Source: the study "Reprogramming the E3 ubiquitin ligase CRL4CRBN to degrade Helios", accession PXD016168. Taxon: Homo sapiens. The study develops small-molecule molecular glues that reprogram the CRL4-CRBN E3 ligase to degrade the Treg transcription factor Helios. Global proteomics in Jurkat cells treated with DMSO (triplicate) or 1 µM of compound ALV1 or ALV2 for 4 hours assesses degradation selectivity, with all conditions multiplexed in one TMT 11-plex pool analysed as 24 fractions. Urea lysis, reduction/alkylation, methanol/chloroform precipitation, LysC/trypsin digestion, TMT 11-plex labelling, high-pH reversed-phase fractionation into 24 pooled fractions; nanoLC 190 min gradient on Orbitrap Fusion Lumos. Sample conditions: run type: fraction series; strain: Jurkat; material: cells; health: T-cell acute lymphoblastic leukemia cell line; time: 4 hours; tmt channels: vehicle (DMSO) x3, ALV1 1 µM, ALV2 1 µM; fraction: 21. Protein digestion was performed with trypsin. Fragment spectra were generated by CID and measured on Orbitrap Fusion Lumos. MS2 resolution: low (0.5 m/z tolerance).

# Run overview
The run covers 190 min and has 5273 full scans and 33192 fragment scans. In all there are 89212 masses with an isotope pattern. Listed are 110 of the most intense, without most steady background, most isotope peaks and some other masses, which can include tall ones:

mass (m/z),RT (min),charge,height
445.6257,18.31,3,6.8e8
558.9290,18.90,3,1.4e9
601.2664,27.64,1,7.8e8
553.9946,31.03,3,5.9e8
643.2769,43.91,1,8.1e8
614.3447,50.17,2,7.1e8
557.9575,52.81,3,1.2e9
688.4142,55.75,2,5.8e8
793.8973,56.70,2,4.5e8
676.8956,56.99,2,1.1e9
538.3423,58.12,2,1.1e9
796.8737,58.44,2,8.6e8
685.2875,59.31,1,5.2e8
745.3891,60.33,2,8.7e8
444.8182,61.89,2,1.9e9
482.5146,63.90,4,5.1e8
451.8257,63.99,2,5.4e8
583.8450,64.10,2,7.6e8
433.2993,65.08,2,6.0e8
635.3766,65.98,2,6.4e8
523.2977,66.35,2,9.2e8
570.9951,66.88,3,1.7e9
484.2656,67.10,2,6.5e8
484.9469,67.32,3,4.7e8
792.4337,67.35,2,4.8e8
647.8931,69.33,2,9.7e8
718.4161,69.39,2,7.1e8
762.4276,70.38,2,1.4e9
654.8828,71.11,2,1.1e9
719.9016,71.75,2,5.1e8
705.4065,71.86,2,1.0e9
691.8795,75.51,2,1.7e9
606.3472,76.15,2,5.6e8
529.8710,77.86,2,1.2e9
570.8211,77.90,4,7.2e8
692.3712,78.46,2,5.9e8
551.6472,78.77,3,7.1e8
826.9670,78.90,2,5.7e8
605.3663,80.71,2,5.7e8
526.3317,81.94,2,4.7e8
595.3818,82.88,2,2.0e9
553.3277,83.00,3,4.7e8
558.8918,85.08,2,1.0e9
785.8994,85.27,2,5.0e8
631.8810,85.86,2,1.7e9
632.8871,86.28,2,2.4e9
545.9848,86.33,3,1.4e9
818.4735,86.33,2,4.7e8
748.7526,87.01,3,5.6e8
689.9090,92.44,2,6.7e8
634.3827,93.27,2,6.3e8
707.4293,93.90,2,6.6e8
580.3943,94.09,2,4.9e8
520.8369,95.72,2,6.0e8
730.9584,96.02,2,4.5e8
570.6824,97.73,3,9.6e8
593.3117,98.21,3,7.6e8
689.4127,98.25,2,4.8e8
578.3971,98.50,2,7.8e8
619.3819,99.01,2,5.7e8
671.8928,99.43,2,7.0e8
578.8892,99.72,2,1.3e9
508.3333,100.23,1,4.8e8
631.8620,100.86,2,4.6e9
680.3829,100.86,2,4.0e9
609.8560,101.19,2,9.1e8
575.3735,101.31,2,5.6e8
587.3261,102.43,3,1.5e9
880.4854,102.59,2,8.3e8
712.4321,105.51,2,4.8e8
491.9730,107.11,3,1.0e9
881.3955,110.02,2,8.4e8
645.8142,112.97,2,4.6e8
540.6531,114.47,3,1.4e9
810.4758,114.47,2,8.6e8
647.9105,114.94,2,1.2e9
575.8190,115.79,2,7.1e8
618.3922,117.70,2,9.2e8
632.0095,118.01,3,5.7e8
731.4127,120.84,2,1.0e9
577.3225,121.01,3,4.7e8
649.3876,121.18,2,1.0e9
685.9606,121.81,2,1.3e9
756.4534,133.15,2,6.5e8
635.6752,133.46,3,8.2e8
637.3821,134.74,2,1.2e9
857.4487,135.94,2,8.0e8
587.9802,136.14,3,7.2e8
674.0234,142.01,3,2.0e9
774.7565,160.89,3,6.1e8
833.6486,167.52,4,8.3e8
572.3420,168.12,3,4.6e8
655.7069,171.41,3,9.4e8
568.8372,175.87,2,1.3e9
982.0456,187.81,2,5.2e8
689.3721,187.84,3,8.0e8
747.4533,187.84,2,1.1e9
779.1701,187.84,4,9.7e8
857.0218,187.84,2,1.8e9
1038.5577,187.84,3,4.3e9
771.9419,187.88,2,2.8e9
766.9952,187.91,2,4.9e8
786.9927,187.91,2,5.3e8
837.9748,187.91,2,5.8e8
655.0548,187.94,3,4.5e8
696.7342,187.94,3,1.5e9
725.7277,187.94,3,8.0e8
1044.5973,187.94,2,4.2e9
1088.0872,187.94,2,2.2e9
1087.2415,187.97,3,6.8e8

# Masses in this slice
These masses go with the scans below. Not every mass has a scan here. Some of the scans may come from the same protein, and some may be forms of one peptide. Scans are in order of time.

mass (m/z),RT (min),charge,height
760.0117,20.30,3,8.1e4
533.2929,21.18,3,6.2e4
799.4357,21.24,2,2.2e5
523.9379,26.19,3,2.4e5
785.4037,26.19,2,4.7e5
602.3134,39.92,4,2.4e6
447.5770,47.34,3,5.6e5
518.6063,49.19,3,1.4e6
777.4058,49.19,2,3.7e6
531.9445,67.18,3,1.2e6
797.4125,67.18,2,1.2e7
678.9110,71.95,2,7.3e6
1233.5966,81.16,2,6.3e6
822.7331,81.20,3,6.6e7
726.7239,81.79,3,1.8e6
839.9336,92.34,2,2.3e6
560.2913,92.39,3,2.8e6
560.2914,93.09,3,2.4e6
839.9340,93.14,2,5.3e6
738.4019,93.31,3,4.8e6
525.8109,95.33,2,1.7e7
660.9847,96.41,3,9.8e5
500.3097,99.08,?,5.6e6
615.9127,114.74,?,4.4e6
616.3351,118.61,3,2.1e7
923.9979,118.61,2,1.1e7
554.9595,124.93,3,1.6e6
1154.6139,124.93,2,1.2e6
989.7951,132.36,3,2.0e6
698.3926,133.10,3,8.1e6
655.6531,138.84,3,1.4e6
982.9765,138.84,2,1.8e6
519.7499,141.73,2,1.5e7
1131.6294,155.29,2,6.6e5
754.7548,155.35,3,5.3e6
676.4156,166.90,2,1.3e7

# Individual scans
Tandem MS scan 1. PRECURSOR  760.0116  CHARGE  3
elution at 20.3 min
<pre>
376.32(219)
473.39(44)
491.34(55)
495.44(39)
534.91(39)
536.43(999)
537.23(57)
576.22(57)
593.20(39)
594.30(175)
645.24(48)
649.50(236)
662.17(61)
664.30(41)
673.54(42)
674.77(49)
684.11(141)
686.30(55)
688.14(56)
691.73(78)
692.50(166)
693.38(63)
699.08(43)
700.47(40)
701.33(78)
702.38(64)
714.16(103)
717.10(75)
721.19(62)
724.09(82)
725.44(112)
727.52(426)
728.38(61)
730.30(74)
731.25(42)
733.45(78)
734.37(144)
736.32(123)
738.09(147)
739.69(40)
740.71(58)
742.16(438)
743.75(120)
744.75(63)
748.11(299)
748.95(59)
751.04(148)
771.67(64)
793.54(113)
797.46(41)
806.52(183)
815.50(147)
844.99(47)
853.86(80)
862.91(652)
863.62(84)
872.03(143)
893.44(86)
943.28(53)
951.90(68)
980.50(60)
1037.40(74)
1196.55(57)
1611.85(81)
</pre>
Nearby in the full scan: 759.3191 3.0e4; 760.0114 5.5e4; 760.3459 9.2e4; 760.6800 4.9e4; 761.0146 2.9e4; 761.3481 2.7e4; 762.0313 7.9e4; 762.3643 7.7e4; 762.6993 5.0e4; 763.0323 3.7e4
Ions assigned: y1 +K(tmt) = 376.32 | y2 +C(cam) = 536.43 | y3 +L = 649.50 | y5 +GS = 793.54 | b6 = 576.22 | b9 +STE = 893.44 | b10 +S = 980.50 | b12 +SE = 1196.55 | b15++ +TST = 743.75 | b17++ +GS = 815.50 | b18++ +L = 872.03 | b19++ +C(cam) = 951.90 | b7-H2O = 645.24 | b14-H2O++ = 684.11 | b15-H2O++ = 734.37 | b17-H2O++ = 806.52 | b18-H2O++ = 862.91 | a8 or y4 = 736.32 | y2 iso1 = 537.23
Potential peptides:
1. TGTDSNSTESSETSTGSLC(cam)K(tmt): almost certain

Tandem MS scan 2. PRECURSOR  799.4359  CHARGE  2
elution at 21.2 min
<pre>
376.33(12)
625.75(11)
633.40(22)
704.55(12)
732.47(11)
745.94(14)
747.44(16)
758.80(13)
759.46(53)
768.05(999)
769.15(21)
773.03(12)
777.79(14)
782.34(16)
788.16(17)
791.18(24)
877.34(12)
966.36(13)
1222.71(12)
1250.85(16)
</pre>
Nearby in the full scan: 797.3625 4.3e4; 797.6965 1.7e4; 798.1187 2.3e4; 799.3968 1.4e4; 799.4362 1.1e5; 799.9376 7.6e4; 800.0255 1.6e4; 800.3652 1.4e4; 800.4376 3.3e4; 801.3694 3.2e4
Ions assigned: y1 +K(tmt) = 376.33 | y4 +VSA = 633.40
Potential peptides:
1. (tmt)-M(ox)SSQQSAVSAK(tmt): highly likely

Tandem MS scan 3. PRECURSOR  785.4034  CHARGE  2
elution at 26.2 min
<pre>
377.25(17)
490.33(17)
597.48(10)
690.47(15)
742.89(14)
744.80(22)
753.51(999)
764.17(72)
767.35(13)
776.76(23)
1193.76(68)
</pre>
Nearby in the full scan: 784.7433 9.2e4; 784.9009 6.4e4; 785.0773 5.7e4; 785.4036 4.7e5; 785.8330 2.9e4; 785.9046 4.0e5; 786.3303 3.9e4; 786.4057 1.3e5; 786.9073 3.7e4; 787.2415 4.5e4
Ions assigned: y2 +NK(tmt) = 490.33 | y4 +AE = 690.47 | y8 = 1193.76 | b1 +(tmt)-M(ox) = 377.25
Potential peptides:
1. (tmt)-M(ox)PYNEAENK(tmt): highly likely

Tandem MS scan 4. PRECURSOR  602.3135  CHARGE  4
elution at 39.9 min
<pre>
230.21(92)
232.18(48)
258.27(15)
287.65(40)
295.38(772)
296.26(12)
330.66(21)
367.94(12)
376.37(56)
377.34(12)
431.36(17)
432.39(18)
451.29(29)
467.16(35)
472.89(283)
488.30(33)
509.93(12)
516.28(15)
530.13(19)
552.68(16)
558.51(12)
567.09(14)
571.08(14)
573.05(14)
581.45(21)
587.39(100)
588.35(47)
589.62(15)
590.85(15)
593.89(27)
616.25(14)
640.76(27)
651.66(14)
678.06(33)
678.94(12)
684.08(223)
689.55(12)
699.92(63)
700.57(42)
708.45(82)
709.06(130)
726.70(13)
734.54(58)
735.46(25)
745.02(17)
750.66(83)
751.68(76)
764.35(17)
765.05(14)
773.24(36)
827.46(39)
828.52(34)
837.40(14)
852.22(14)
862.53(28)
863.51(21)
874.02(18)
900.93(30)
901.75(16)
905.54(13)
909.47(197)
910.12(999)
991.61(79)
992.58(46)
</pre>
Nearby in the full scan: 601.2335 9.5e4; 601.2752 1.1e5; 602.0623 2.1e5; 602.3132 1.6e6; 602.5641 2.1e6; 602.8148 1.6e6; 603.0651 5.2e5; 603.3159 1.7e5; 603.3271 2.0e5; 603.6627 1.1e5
Ions assigned: y1 +K(tmt) = 376.37 | y3++ +GR = 295.38 | y10++ = 708.45 | y10+++ = 472.89 | y11++ +E = 773.24 | b2 +(tmt)-EE = 488.30 | b3 +V = 587.39 | b4 +F = 734.54 | b5 +Q = 862.53 | b6 +E = 991.61 | b13++ = 909.47 | y1 iso1 = 377.34 | b3 iso1 = 588.35 | b4 iso1 = 735.46 | b6 iso1 = 992.58
Potential peptides:
1. (tmt)-EEVFQEPAEEERDGRK(tmt): almost certain

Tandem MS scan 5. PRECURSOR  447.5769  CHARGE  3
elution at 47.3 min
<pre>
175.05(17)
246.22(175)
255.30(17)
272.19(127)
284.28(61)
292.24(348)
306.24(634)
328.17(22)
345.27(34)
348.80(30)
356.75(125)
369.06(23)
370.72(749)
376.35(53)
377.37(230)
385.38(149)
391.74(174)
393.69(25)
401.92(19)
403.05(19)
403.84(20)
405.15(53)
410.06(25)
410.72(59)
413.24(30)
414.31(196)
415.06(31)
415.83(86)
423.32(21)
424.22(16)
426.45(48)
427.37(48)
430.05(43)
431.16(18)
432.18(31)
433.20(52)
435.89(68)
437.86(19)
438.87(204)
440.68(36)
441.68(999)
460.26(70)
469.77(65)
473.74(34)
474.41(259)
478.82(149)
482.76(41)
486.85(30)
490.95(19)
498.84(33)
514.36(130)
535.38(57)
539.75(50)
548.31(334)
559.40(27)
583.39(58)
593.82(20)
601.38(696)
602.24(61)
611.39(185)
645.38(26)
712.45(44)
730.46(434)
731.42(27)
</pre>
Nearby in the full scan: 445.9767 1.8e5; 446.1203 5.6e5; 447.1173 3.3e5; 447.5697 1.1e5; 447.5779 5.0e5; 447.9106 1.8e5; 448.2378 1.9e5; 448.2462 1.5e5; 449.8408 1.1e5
Ions assigned: y2 +PR = 272.19 | y3 +L = 385.38 | y4 +E = 514.36 | y5 +S = 601.38 | y6 +E = 730.46 | b1 +(tmt)-F = 377.37 | b2 +P = 474.41 | b3 +H = 611.39 | b3++ = 306.24 | b4++ +E = 370.72 | b5++ +S = 414.31 | b6++ +E = 478.82 | b7++ +L = 535.38 | y5-H2O++ = 292.24 | y6-H2O++ = 356.75 | precursor-H2O+++ = 441.68 | y5 iso1 = 602.24 | y6 iso1 = 731.42
Potential peptides:
1. (tmt)-FPHESELPR: almost certain

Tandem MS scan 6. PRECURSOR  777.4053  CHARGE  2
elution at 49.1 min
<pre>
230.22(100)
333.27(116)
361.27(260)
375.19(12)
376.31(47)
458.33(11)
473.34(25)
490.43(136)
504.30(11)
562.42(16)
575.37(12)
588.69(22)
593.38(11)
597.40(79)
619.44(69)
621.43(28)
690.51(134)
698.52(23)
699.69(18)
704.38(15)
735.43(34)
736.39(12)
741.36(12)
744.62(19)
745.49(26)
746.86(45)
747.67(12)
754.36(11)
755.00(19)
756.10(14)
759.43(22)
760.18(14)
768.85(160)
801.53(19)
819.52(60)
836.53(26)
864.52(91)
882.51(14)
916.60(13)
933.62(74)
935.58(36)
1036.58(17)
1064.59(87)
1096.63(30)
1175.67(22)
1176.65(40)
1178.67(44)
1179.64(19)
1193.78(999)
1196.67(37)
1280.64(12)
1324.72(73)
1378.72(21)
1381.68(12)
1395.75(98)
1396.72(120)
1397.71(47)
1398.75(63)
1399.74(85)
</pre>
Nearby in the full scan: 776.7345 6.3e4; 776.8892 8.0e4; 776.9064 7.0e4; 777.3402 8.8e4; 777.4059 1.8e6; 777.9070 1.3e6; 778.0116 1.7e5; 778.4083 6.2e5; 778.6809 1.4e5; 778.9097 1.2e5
Compared with scan 3, the neutral mass is about 16.00 Da lighter. The peaks in common include scan 3's y2, y4 and y8. Shifted by that mass: scan 3's b1 to 361.27.
Ions assigned: y1 +K(tmt) = 376.31 | y2 +N = 490.43 | y3 +E = 619.44 | y4 +A = 690.51 | y5 +E = 819.52 | y6 +N = 933.62 | y7 +Y = 1096.63 | y8 +P = 1193.78 | y8++ = 597.40 | b1 +(tmt)-M = 361.27 | b2 +P = 458.33 | b3 +Y = 621.43 | b4 +N = 735.43 | b5 +E = 864.52 | b6 +A = 935.58 | b7 +E = 1064.59 | b8 +N = 1178.67 | y2-NH3 = 473.34 | y8-H2O = 1175.67 | y8-NH3 = 1176.65 | a1 = 333.27 | a5 = 836.53 | b4 iso1 = 736.39 | b8 iso1 = 1179.64
Potential peptides:
1. (tmt)-MPYNEAENK(tmt): almost certain

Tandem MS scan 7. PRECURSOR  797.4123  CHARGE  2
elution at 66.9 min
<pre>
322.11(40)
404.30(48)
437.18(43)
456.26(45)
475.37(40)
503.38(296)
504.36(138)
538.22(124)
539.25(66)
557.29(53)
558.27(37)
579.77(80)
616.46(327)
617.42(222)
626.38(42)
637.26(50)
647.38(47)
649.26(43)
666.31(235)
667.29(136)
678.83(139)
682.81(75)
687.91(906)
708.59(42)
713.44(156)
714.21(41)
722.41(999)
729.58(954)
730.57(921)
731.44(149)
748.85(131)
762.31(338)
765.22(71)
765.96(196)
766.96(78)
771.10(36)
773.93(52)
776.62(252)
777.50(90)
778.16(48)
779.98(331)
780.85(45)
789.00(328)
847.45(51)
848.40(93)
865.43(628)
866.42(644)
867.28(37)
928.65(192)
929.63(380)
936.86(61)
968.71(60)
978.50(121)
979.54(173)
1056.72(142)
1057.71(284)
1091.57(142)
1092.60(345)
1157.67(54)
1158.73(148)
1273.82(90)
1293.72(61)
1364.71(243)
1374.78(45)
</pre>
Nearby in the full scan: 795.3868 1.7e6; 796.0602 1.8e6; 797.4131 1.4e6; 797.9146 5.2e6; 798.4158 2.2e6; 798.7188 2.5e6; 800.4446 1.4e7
Ions assigned: y3 +TSD = 322.11 | y4 +D = 437.18 | y5 +T = 538.22 | y6 +Q = 666.31 | y8 +AQ = 865.43 | y9 +I = 978.50 | y10 +L = 1091.57 | b2 +(tmt)-SS = 404.30 | b3 +V = 503.38 | b4 +L = 616.46 | b5 +I = 729.58 | b7 +AQ = 928.65 | b8 +Q = 1056.72 | b9 +T = 1157.67 | y6-NH3 = 649.26 | y8-H2O = 847.45 | y8-NH3 = 848.40 | a3 = 475.37
Potential peptides:
1. (tmt)-SSVLIAQQTDTSD: almost certain

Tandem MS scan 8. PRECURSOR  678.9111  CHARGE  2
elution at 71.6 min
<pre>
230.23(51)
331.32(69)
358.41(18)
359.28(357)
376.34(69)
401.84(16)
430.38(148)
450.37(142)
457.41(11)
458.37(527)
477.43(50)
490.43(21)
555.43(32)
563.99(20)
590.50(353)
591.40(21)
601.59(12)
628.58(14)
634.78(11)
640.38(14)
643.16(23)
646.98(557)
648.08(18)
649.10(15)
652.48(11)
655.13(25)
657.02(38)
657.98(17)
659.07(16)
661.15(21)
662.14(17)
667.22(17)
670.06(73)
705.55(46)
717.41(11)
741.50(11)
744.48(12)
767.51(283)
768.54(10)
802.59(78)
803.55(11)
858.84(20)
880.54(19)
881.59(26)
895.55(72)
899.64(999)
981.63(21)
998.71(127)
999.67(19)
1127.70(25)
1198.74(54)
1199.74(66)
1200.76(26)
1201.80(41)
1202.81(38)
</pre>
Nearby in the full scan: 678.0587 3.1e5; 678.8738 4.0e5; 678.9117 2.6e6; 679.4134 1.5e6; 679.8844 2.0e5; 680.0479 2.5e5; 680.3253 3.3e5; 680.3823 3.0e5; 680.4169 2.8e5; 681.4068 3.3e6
Ions assigned: y1 +K(tmt) = 376.34 | y2 +T = 477.43 | y3 +L = 590.50 | y4 +D = 705.55 | y5 +P = 802.59 | y6 +P = 899.64 | y6++ = 450.37 | y7 +V = 998.71 | b1 +(tmt)-E = 359.28 | b2 +V = 458.37 | b3 +P = 555.43 | b4 +P = 652.48 | b5 +D = 767.51 | b6 +L = 880.54 | y6-H2O = 881.59 | a1 = 331.32 | a2 = 430.38 | precursor-H2O++ = 670.06 | y3 iso1 = 591.40 | b5 iso1 = 768.54 | y5 iso1 = 803.55 | y7 iso1 = 999.67
Potential peptides:
1. (tmt)-EVPPDLTK(tmt): almost certain

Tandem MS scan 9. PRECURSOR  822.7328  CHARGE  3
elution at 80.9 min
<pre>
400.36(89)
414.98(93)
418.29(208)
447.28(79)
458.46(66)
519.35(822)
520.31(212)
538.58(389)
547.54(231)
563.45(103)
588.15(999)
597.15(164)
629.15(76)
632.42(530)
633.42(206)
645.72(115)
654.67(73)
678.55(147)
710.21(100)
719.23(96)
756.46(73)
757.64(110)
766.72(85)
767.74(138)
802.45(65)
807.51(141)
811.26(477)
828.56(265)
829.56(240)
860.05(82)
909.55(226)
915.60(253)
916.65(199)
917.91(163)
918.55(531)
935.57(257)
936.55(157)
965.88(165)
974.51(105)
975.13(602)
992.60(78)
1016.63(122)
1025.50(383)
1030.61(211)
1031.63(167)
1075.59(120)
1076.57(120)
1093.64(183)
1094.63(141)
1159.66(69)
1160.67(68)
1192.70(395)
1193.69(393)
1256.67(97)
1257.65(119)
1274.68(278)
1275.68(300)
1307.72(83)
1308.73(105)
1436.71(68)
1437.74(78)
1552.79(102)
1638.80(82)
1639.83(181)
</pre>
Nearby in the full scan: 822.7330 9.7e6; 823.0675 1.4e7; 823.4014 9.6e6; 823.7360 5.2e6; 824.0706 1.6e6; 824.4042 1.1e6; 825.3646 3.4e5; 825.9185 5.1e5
Ions assigned: y3 +QDR = 418.29 | y4 +T = 519.35 | y5 +L = 632.42 | y7 +PV = 828.56 | y7++ = 414.98 | y8 +S = 915.60 | y8++ = 458.46 | y9 +D = 1030.61 | y10 +E = 1159.66 | y11 +D = 1274.68 | y14++ +GTV = 766.72 | b2 +(tmt)-AV = 400.36 | b3 +Y = 563.45 | b5 +DE = 807.51 | b6 +Q = 935.57 | b7 +G = 992.60 | b8 +T = 1093.64 | b8++ = 547.54 | b9 +V = 1192.70 | b10 +D = 1307.72 | b10++ = 654.67 | b11 +E = 1436.71 | b11++ = 719.23 | b13 +DS = 1638.80 | b15++ +PV = 917.91 | y11-H2O = 1256.67 | y11-NH3 = 1257.65 | y14-H2O++ = 757.64 | b8-H2O = 1075.59 | b13-H2O++ = 811.26 | b4 or y12-H2O++ = 678.55 | b16++ or b7-H2O = 974.51 | y4 iso1 = 520.31 | y5 iso1 = 633.42 | b6 iso1 = 936.55 | y9 iso1 = 1031.63 | b8 iso1 = 1094.63
Potential peptides:
1. (tmt)-AVYDEQGTVDEDSPVLTQDR: almost certain

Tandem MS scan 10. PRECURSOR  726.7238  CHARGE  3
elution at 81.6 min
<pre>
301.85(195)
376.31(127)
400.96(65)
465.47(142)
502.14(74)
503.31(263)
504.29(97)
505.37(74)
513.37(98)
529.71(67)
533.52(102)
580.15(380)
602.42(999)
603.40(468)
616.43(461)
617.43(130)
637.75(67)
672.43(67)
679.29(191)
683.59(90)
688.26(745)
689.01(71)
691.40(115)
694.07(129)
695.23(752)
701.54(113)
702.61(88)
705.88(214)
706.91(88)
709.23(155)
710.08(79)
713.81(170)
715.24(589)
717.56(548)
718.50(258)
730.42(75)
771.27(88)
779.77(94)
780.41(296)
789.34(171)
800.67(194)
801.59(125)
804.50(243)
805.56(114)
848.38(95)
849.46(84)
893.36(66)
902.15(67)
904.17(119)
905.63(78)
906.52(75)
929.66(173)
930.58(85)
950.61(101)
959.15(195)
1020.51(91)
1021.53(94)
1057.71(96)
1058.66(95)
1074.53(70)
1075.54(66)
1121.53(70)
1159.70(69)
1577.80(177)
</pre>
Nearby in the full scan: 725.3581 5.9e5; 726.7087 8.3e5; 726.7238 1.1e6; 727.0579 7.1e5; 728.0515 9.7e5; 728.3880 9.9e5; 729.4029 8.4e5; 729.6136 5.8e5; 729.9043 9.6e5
Ions assigned: y1 +K(tmt) = 376.31 | y3 +PE = 602.42 | y3++ = 301.85 | y4 +D = 717.56 | y5 +S = 804.50 | y6 +T = 905.63 | y7 +D = 1020.51 | y8 +T = 1121.53 | b3 +(tmt)-SSV = 503.31 | b4 +L = 616.43 | b6 +IA = 800.67 | b6++ = 400.96 | b7 +Q(deam) = 929.66 | b7++ = 465.47 | b8 +Q = 1057.71 | b8++ = 529.71 | b9++ +T = 580.15 | b10++ +D = 637.75 | b11++ +T = 688.26 | b13++ +SD = 789.34 | b15++ +PE = 902.15 | a5 = 701.54 | b3 iso1 = 504.29 | y3 iso1 = 603.40 | b4 iso1 = 617.43 | y4 iso1 = 718.50 | b6 iso1 = 801.59 | y5 iso1 = 805.56 | b7 iso1 = 930.58
Potential peptides:
1. (tmt)-SSVLIAQ(deam)QTDTSDPEK(tmt): about even

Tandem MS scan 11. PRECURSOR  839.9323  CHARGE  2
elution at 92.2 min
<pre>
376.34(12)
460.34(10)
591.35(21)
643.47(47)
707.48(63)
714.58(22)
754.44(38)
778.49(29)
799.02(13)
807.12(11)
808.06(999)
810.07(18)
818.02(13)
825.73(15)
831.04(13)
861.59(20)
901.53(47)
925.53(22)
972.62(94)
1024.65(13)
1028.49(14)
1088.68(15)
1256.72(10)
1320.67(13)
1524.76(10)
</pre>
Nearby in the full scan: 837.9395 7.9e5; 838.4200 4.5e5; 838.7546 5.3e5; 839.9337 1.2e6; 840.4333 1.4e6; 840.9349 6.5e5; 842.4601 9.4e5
Ions assigned: y1 +K(tmt) = 376.34 | y4 +PSM(ox) = 707.48 | y5 +A = 778.49 | y6 +F = 925.53 | b2 +(tmt)-ET = 460.34 | b3 +M = 591.35 | b4 +Y = 754.44 | b5 +F = 901.53 | b6 +A = 972.62
Potential peptides:
1. (tmt)-ETMYFAPSM(ox)K(tmt): almost certain

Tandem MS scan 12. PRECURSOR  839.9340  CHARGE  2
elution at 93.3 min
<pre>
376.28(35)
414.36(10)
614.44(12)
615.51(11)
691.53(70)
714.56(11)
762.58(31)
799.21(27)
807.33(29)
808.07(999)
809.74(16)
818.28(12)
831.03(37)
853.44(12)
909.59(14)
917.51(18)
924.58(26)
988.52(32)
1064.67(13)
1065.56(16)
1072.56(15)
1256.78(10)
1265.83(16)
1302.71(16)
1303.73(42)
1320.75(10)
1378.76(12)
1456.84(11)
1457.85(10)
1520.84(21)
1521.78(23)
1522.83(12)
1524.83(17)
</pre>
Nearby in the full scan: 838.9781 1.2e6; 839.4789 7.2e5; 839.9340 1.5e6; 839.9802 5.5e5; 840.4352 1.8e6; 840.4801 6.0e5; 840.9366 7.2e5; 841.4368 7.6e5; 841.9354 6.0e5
Ions assigned: y1 +K(tmt) = 376.28 | y4 +PSM = 691.53 | y5 +A = 762.58 | b5 = 917.51 | b6 +A = 988.52 | precursor-H2O++ = 831.03
Potential peptides:
1. (tmt)-ETM(ox)YFAPSMK(tmt): highly likely

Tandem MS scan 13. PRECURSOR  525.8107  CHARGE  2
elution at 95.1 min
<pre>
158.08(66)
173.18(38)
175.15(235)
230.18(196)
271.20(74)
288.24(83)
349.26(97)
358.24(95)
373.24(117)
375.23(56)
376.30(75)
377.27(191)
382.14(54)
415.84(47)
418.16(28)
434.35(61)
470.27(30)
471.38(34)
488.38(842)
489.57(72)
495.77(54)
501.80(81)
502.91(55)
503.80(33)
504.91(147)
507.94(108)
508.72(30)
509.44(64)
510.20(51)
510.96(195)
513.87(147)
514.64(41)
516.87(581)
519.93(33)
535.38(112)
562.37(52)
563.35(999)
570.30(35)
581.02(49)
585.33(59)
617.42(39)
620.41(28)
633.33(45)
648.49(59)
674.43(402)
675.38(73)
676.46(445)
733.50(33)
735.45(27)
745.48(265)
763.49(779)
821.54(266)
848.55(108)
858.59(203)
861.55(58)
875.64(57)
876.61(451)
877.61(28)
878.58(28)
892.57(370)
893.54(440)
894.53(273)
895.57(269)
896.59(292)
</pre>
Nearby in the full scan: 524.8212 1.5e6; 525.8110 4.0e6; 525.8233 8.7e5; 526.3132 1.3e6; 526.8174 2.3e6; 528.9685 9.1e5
Ions assigned: y1 +R = 175.15 | y2 +L = 288.24 | y3 +S = 375.23 | y4 +I = 488.38 | y5 +E = 617.42 | y6 +G = 674.43 | b1 +(tmt)-F = 377.27 | b2 +G = 434.35 | b3 +E = 563.35 | b4 +I = 676.46 | b5 +S = 763.49 | b6 +L = 876.61 | y1-NH3 = 158.08 | y2-NH3 = 271.20 | y3-NH3 = 358.24 | y4-H2O = 470.27 | y4-NH3 = 471.38 | b5-H2O = 745.48 | b6-H2O = 858.59 | a1 = 349.26 | a3 = 535.38 | a4 = 648.49 | a5 = 735.45 | a6 = 848.55 | precursor-H2O++ = 516.87 | y4 iso1 = 489.57 | y6 iso1 = 675.38 | b6 iso1 = 877.61
Potential peptides:
1. (tmt)-FGEISLR: almost certain

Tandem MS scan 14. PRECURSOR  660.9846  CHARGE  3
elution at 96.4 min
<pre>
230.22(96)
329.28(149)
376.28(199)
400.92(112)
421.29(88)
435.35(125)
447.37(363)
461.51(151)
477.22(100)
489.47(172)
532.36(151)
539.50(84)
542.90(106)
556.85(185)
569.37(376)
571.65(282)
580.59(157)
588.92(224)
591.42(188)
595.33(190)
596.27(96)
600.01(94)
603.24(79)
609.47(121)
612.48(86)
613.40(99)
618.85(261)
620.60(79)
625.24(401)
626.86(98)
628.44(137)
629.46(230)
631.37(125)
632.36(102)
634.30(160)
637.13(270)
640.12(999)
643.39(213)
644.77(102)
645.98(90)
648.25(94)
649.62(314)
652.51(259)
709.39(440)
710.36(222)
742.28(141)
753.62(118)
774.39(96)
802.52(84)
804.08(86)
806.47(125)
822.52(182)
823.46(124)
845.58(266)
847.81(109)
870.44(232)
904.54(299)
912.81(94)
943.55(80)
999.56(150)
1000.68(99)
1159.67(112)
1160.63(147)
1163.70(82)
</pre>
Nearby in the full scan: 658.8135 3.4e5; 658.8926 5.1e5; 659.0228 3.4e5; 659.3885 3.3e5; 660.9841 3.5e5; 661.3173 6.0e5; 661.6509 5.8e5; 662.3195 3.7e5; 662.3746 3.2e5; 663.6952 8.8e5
Ions assigned: y3 +M(ox)IR = 435.35 | y4 +C(cam) = 595.33 | y5 +N = 709.39 | y6 +I = 822.52 | y9++ +C(cam)SE = 600.01 | b1 +(tmt)-V = 329.28 | b3 +PL = 539.50 | b6 +EDC(cam) = 943.55 | b8 +SE = 1159.67 | b8++ = 580.59 | b9++ +I = 637.13 | b12++ +NC(cam)M(ox) = 847.81 | y4 iso1 = 596.27 | y5 iso1 = 710.36 | y6 iso1 = 823.46
Potential peptides:
1. (tmt)-VPLEDC(cam)SEINC(cam)M(ox)IR: highly likely

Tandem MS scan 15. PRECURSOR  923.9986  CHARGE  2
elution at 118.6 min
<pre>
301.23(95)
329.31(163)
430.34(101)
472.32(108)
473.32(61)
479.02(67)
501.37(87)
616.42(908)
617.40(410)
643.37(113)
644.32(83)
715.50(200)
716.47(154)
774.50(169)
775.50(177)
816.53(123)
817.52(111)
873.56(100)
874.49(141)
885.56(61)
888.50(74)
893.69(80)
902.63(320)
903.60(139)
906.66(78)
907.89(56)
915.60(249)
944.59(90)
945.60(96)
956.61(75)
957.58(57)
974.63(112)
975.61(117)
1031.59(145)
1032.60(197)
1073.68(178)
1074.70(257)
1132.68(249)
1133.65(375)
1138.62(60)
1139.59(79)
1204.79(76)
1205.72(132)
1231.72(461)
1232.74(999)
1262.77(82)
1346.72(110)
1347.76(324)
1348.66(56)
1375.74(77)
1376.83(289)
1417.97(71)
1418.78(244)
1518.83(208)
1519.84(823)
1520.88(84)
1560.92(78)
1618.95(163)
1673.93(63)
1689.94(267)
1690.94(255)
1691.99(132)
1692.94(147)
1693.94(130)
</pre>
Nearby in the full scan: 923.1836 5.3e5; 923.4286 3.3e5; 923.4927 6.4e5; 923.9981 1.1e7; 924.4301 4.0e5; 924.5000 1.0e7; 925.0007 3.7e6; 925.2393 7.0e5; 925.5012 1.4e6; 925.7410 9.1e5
Ions assigned: y4 = 472.32 | y6 +GN = 643.37 | y7 +M = 774.50 | y8 +V = 873.56 | y9 +A = 944.59 | y10 +S = 1031.59 | y11 +T = 1132.68 | y12 +V = 1231.72 | y13 +D = 1346.72 | y14 +A = 1417.97 | y15 +T = 1518.83 | b1 +(tmt)-V = 329.31 | b2 +T = 430.34 | b3 +A = 501.37 | b4 +D = 616.42 | b5 +V = 715.50 | b6 +T = 816.53 | b7 +S = 903.60 | b8 +A = 974.63 | b9 +V = 1073.68 | b10 +M = 1204.79 | b12 +GN = 1375.74 | b7-H2O = 885.56 | b8-H2O = 956.61 | a1 = 301.23 | a12 = 1347.76 | b4 iso1 = 617.40
Potential peptides:
1. (tmt)-VTADVTSAVMGNPVTR: almost certain

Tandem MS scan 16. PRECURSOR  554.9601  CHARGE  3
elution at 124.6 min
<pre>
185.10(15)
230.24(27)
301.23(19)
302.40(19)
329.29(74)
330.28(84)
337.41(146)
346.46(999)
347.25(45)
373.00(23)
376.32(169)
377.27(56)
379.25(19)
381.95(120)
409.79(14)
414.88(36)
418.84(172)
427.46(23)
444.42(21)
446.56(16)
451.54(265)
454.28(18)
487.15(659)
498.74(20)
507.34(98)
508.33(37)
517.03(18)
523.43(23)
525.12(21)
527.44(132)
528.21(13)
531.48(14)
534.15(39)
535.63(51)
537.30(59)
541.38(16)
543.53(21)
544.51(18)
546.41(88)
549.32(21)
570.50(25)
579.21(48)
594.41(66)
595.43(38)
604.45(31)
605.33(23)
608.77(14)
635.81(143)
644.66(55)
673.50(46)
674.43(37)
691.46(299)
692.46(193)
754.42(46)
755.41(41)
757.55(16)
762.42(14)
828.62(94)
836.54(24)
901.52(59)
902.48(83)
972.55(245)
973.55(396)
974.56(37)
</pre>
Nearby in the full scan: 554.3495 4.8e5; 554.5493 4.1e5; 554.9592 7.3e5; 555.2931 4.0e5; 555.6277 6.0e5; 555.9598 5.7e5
Against scan 11, the neutral mass is about 15.99 Da lighter. Recurring here: scan 11's b4, b5, b6 and y1. Moved by the same mass: scan 11's y4 to 691.46.
Ions assigned: y1 +K(tmt) = 376.32 | y2 +M = 507.34 | y3 +S = 594.41 | y4 +P = 691.46 | y4++ = 346.46 | y5++ +A = 381.95 | b4 = 754.42 | b5 +F = 901.52 | b5++ = 451.54 | b6 +A = 972.55 | b6++ = 487.15 | y4-H2O = 673.50 | y1 iso1 = 377.27 | y2 iso1 = 508.33
Potential peptides:
1. (tmt)-ETMYFAPSMK(tmt): almost certain

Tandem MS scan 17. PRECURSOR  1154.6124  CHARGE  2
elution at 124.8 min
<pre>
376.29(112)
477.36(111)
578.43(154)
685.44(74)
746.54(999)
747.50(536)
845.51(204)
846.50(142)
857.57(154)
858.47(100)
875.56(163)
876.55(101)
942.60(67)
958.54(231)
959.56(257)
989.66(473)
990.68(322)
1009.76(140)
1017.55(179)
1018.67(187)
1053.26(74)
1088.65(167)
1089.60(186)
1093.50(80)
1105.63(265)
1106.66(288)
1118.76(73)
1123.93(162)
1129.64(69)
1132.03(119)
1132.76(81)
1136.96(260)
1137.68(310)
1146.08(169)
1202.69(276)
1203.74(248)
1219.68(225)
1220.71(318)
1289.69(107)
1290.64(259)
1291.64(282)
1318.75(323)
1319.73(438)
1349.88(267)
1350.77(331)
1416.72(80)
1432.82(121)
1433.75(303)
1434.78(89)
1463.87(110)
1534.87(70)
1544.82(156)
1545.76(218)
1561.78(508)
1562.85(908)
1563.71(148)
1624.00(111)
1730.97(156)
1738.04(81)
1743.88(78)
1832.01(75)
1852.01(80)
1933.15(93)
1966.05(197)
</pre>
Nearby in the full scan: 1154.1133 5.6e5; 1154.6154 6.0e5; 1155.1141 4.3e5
Ions assigned: y1 +K(tmt) = 376.29 | y2 +T = 477.36 | y3 +T = 578.43 | y5 +PA = 746.54 | y6 +E = 875.56 | y8 +VN(deam) = 1089.60 | y9 +N = 1203.74 | y10 +F = 1350.77 | y11 +I = 1463.87 | y12 +C(cam) = 1624.00 | y13 +N = 1738.04 | y14 +N = 1852.01 | y15 +N = 1966.05 | b4 = 685.44 | b5 +C(cam) = 845.51 | b6 +I = 958.54 | b7 +F = 1105.63 | b8 +N = 1219.68 | b9 +V = 1318.75 | b10 +N(deam) = 1433.75 | b11 +E = 1562.85 | b13 +PA = 1730.97 | b14 +T = 1832.01 | b15 +T = 1933.15 | y6-H2O = 857.57 | b7-NH3 = 1088.65 | b8-NH3 = 1202.69 | b10-NH3 = 1416.72 | b11-H2O = 1544.82 | b11-NH3 = 1545.76 | a11 = 1534.87 | y5 iso1 = 747.50 | b5 iso1 = 846.50 | y6-H2O iso1 = 858.47 | y6 iso1 = 876.55 | b10 iso1 = 1434.78 | b11 iso1 = 1563.71
Potential peptides:
1. (tmt)-INNNC(cam)IFNVN(deam)EPATTK(tmt): about even
2. (tmt)-INNNC(cam)IFN(deam)VNEPATTK(tmt): about even

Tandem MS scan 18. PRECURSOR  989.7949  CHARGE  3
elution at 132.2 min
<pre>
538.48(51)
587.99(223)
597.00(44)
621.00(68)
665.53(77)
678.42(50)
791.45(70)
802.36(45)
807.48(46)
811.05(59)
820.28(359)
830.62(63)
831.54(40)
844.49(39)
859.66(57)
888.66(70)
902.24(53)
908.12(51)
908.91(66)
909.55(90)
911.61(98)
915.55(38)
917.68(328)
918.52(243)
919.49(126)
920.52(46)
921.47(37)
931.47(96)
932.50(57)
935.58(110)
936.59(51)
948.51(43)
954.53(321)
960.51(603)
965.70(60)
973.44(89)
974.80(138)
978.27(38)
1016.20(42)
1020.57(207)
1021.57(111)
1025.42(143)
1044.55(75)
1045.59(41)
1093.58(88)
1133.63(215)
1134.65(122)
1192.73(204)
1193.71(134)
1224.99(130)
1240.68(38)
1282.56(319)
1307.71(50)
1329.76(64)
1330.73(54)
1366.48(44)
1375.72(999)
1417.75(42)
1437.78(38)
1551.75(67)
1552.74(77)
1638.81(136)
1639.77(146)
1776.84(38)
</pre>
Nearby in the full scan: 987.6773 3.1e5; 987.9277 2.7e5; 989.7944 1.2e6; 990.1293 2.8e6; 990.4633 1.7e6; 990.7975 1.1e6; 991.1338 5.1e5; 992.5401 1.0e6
Compared with scan 9, the neutral mass is about 501.19 Da heavier. Shared peaks include scan 9's b5, b6, b8, b9, b10 and b13. Moved by the same mass, divided by the ion's charge: that scan's y3 to 919.49 (y7 here), y4 to 1020.57 (y8 here), y5 to 1133.63 (y9 here), y7 to 1329.76 (y11 here), y7++ to 665.53 (y11++ here).
Ions assigned: y6 = 791.45 | y7 +Q = 919.49 | y8 +T = 1020.57 | y9 +L = 1133.63 | y11 +PV = 1329.76 | y11++ = 665.53 | y15++ = 888.66 | b4 = 678.42 | b5 +E = 807.48 | b6 +Q = 935.58 | b8 +GT = 1093.58 | b9 +V = 1192.73 | b10 +D = 1307.71 | b12 +ED = 1551.75 | b13 +S = 1638.81 | b13++ = 820.28 | b16++ +PVL = 974.80 | b17++ +T = 1025.42 | b20++ +QDR = 1224.99 | b21++ +D = 1282.56 | b13-H2O++ = 811.05 | b14-H2O++ = 859.66 | b16-H2O++ = 965.70 | b17-H2O++ = 1016.20 | b15++ or b6-H2O = 917.68 | y7 iso1 = 920.52 | b6 iso1 = 936.59 | y8 iso1 = 1021.57 | y9 iso1 = 1134.65 | b9 iso1 = 1193.71 | y11 iso1 = 1330.73 | b12 iso1 = 1552.74 | b13 iso1 = 1639.77
Potential peptides:
1. (tmt)-AVYDEQGTVDEDSPVLTQDRDWEA: almost certain

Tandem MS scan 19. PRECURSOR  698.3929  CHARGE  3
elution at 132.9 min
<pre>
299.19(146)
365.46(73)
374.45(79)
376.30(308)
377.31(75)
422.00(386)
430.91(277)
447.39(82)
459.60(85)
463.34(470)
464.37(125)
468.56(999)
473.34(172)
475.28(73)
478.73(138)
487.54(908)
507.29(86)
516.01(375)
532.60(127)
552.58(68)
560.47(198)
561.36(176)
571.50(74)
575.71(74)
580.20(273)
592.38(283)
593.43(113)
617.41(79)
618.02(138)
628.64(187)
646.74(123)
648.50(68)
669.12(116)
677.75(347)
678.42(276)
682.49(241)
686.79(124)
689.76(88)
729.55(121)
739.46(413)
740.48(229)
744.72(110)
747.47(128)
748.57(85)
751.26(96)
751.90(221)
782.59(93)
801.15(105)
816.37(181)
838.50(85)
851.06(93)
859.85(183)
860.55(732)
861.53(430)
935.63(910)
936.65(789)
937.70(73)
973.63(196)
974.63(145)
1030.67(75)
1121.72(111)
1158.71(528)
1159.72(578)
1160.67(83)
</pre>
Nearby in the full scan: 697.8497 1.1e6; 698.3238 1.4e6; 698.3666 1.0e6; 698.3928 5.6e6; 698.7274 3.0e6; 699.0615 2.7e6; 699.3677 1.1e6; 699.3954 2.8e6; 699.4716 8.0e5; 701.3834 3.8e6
Ions assigned: y1 +K(tmt) = 376.30 | y2 +S = 463.34 | y3 +E = 592.38 | y4 +F = 739.46 | y5 +V = 838.50 | y6 +P = 935.63 | y6++ = 468.56 | y7++ +Q = 532.60 | y9++ +LG = 617.41 | b6 = 747.47 | b6++ = 374.45 | b7 +I = 860.55 | b8 +L = 973.63 | b8++ = 487.54 | b9 +G = 1030.67 | b9++ = 516.01 | b10 +Q = 1158.71 | b10++ = 580.20 | b11++ +P = 628.64 | b12++ +V = 677.75 | b15++ +FES = 859.85 | b12-H2O++ = 669.12 | y1 iso1 = 377.31 | y2 iso1 = 464.37 | y3 iso1 = 593.43 | y4 iso1 = 740.48 | b7 iso1 = 861.53 | b8 iso1 = 974.63
Potential peptides:
1. (tmt)-SATGNSILGQPVFESK(tmt): almost certain

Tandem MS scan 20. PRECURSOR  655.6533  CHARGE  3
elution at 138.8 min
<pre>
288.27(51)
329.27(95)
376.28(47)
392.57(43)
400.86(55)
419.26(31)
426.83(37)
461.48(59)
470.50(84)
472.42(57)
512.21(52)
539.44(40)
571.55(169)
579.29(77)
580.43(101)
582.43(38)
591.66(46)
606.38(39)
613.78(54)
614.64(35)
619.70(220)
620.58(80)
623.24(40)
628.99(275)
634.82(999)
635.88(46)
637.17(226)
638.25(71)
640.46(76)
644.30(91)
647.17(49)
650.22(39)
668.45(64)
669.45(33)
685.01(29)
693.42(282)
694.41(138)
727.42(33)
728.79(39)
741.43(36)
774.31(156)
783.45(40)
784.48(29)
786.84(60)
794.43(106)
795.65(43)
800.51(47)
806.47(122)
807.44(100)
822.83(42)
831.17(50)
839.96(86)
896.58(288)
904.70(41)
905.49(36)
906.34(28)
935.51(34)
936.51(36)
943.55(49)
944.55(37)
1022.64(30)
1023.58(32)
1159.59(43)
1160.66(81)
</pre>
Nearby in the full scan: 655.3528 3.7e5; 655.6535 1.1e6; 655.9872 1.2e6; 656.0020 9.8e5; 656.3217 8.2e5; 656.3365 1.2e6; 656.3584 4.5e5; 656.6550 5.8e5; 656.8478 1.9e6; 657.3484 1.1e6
Relative to scan 14, the neutral mass is about 15.99 Da lighter. Recurring here: that scan's b1, b3, b6, b8, b8++ and b9++. Moved by the same mass: scan 14's y3 to 419.26, y4 to 579.29, y5 to 693.42, y6 to 806.47.
Ions assigned: y2 +IR = 288.27 | y3 +M = 419.26 | y4 +C(cam) = 579.29 | y5 +N = 693.42 | y6 +I = 806.47 | y7 +E = 935.51 | y8 +S = 1022.64 | b1 +(tmt)-V = 329.27 | b3 +PL = 539.44 | b4 +E = 668.45 | b5 +D = 783.45 | b6 +C(cam) = 943.55 | b8 +SE = 1159.59 | b8++ = 580.43 | b9++ +I = 637.17 | b11++ +NC(cam) = 774.31 | b8-H2O++ = 571.55 | b4 iso1 = 669.45 | y5 iso1 = 694.41 | b6 iso1 = 944.55
Potential peptides:
1. (tmt)-VPLEDC(cam)SEINC(cam)MIR: almost certain

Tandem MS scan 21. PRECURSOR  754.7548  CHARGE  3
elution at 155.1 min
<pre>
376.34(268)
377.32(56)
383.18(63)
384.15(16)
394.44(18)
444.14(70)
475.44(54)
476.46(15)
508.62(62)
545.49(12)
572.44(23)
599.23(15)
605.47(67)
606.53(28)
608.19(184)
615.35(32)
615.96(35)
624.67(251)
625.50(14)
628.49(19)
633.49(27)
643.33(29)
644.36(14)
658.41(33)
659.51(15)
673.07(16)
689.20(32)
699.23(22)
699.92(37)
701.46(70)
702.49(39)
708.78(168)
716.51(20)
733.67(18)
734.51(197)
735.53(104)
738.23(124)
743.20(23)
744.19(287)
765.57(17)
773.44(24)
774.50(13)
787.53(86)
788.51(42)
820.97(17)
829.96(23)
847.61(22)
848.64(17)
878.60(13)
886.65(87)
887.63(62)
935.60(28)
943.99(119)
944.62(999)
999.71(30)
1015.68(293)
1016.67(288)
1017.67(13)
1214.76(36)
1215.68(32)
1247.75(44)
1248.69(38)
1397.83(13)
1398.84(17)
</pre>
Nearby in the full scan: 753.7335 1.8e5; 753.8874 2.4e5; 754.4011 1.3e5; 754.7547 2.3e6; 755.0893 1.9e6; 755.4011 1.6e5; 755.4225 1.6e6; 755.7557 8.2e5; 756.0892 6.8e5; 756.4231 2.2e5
Ions assigned: y1 +K(tmt) = 376.34 | y3 +NK(tmt) = 847.61 | y6 +DRE = 1247.75 | y6++ = 624.67 | y7++ +E = 689.20 | b4 = 716.51 | b5 +A = 787.53 | b6 +V = 886.65 | b6++ = 444.14 | b7 +E = 1015.68 | b7++ = 508.62 | b10++ +DRE = 708.78 | b12++ or y12-H2O++ = 943.99 | y1 iso1 = 377.32 | b5 iso1 = 788.51 | b6 iso1 = 887.63 | y6 iso1 = 1248.69
Potential peptides:
1. (tmt)-EDLEAVEDRENK(tmt)K(tmt): highly likely

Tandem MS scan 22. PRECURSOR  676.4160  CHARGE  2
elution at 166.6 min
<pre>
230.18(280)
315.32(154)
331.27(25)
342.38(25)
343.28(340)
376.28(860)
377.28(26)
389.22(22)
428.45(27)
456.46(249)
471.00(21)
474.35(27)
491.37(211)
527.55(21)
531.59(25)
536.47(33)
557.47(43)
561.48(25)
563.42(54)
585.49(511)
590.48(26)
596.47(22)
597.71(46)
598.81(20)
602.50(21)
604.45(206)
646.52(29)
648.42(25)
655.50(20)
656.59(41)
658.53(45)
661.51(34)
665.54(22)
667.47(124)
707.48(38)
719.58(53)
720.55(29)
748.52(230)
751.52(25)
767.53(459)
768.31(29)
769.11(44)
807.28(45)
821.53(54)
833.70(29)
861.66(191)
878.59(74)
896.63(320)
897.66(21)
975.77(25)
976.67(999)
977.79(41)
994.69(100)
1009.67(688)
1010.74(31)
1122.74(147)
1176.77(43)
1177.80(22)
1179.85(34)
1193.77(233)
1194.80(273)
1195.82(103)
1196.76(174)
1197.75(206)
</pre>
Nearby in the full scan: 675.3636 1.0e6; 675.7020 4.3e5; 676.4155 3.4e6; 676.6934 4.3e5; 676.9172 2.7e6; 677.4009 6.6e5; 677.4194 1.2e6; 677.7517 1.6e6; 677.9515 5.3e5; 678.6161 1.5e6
Ions assigned: y1 +K(tmt) = 376.28 | y2 +D = 491.37 | y3 +L = 604.45 | y4 +Y = 767.53 | y5 +E = 896.63 | y6 +L = 1009.67 | b1 +(tmt)-I = 343.28 | b2 +L = 456.46 | b3 +E = 585.49 | b4 +Y = 748.52 | b5 +L = 861.66 | b6 +D = 976.67 | y2-NH3 = 474.35 | y5-H2O = 878.59 | a1 = 315.32 | a2 = 428.45 | a3 = 557.47 | precursor-H2O++ = 667.47 | y1 iso1 = 377.28 | y5 iso1 = 897.66 | b6 iso1 = 977.79 | y6 iso1 = 1010.74
Potential peptides:
1. (tmt)-ILEYLDK(tmt): almost certain

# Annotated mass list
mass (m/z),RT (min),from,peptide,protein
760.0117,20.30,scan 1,TGTDSNSTESSETSTGSLC(cam)K(tmt),FNBP4
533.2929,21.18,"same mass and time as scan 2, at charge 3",(tmt)-M(ox)SSQQSAVSAK(tmt),-
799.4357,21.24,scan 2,(tmt)-M(ox)SSQQSAVSAK(tmt),-
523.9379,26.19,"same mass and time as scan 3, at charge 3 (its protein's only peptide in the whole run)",(tmt)-M(ox)PYNEAENK(tmt),TRIT1 (rests on one peptide)
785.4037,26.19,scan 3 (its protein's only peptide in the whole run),(tmt)-M(ox)PYNEAENK(tmt),TRIT1 (rests on one peptide)
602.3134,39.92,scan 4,(tmt)-EEVFQEPAEEERDGRK(tmt),RBM27
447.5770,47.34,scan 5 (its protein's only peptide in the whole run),(tmt)-FPHESELPR,AEBP1 (rests on one peptide)
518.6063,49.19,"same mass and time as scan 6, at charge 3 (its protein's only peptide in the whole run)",(tmt)-MPYNEAENK(tmt),TRIT1 (rests on one peptide)
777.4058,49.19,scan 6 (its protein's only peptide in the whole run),(tmt)-MPYNEAENK(tmt),TRIT1 (rests on one peptide)
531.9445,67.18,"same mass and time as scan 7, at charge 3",(tmt)-SSVLIAQQTDTSD,RANGAP1
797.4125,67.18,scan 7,(tmt)-SSVLIAQQTDTSD,RANGAP1
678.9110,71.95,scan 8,(tmt)-EVPPDLTK(tmt),THOC2
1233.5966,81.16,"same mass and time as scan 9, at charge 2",(tmt)-AVYDEQGTVDEDSPVLTQDR,DNAJC9
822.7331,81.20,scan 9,(tmt)-AVYDEQGTVDEDSPVLTQDR,DNAJC9
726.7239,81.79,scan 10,(tmt)-SSVLIAQ(deam)QTDTSDPEK(tmt) (only a guess),"RANGAP1, if the peptide is right"
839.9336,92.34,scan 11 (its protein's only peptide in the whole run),(tmt)-ETMYFAPSM(ox)K(tmt),NAF1 (rests on one peptide)
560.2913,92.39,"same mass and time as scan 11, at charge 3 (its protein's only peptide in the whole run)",(tmt)-ETMYFAPSM(ox)K(tmt),NAF1 (rests on one peptide)
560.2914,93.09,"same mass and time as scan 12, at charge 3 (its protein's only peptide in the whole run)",(tmt)-ETM(ox)YFAPSMK(tmt),NAF1 (rests on one peptide)
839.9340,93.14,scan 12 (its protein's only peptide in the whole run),(tmt)-ETM(ox)YFAPSMK(tmt),NAF1 (rests on one peptide)
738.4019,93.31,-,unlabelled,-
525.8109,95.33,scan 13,(tmt)-FGEISLR,RBM15B
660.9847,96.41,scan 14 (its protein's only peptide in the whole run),(tmt)-VPLEDC(cam)SEINC(cam)M(ox)IR,DENND3 (rests on one peptide)
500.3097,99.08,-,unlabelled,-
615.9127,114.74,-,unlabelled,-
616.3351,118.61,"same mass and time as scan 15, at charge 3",(tmt)-VTADVTSAVMGNPVTR,SCYL2
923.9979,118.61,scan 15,(tmt)-VTADVTSAVMGNPVTR,SCYL2
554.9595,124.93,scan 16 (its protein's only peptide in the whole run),(tmt)-ETMYFAPSMK(tmt),NAF1 (rests on one peptide)
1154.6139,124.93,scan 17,(tmt)-INNNC(cam)IFNVN(deam)EPATTK(tmt) (uncertain),GNPAT
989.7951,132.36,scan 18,(tmt)-AVYDEQGTVDEDSPVLTQDRDWEA,DNAJC9
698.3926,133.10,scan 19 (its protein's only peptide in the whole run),(tmt)-SATGNSILGQPVFESK(tmt),GIMAP5 (rests on one peptide)
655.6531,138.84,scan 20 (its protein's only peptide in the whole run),(tmt)-VPLEDC(cam)SEINC(cam)MIR,DENND3 (rests on one peptide)
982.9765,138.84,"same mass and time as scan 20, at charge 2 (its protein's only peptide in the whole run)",(tmt)-VPLEDC(cam)SEINC(cam)MIR,DENND3 (rests on one peptide)
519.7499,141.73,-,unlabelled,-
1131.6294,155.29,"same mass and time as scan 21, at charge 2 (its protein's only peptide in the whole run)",(tmt)-EDLEAVEDRENK(tmt)K(tmt),CCDC150 (rests on one peptide)
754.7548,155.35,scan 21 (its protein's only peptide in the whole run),(tmt)-EDLEAVEDRENK(tmt)K(tmt),CCDC150 (rests on one peptide)
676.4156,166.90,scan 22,(tmt)-ILEYLDK(tmt),SCYL2

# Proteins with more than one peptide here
- Scans 9 and 18: 2 peptides of DnaJ homolog subfamily C member 9 (DNAJC9, Q8WXX5). These scans cover residues 76-99 of its 260 residues.
- Scans 15 and 22: 2 peptides of SCY1-like protein 2 (SCYL2, Q6P3W7). These scans cover residues 15-30 and 515-521 of its 929 residues.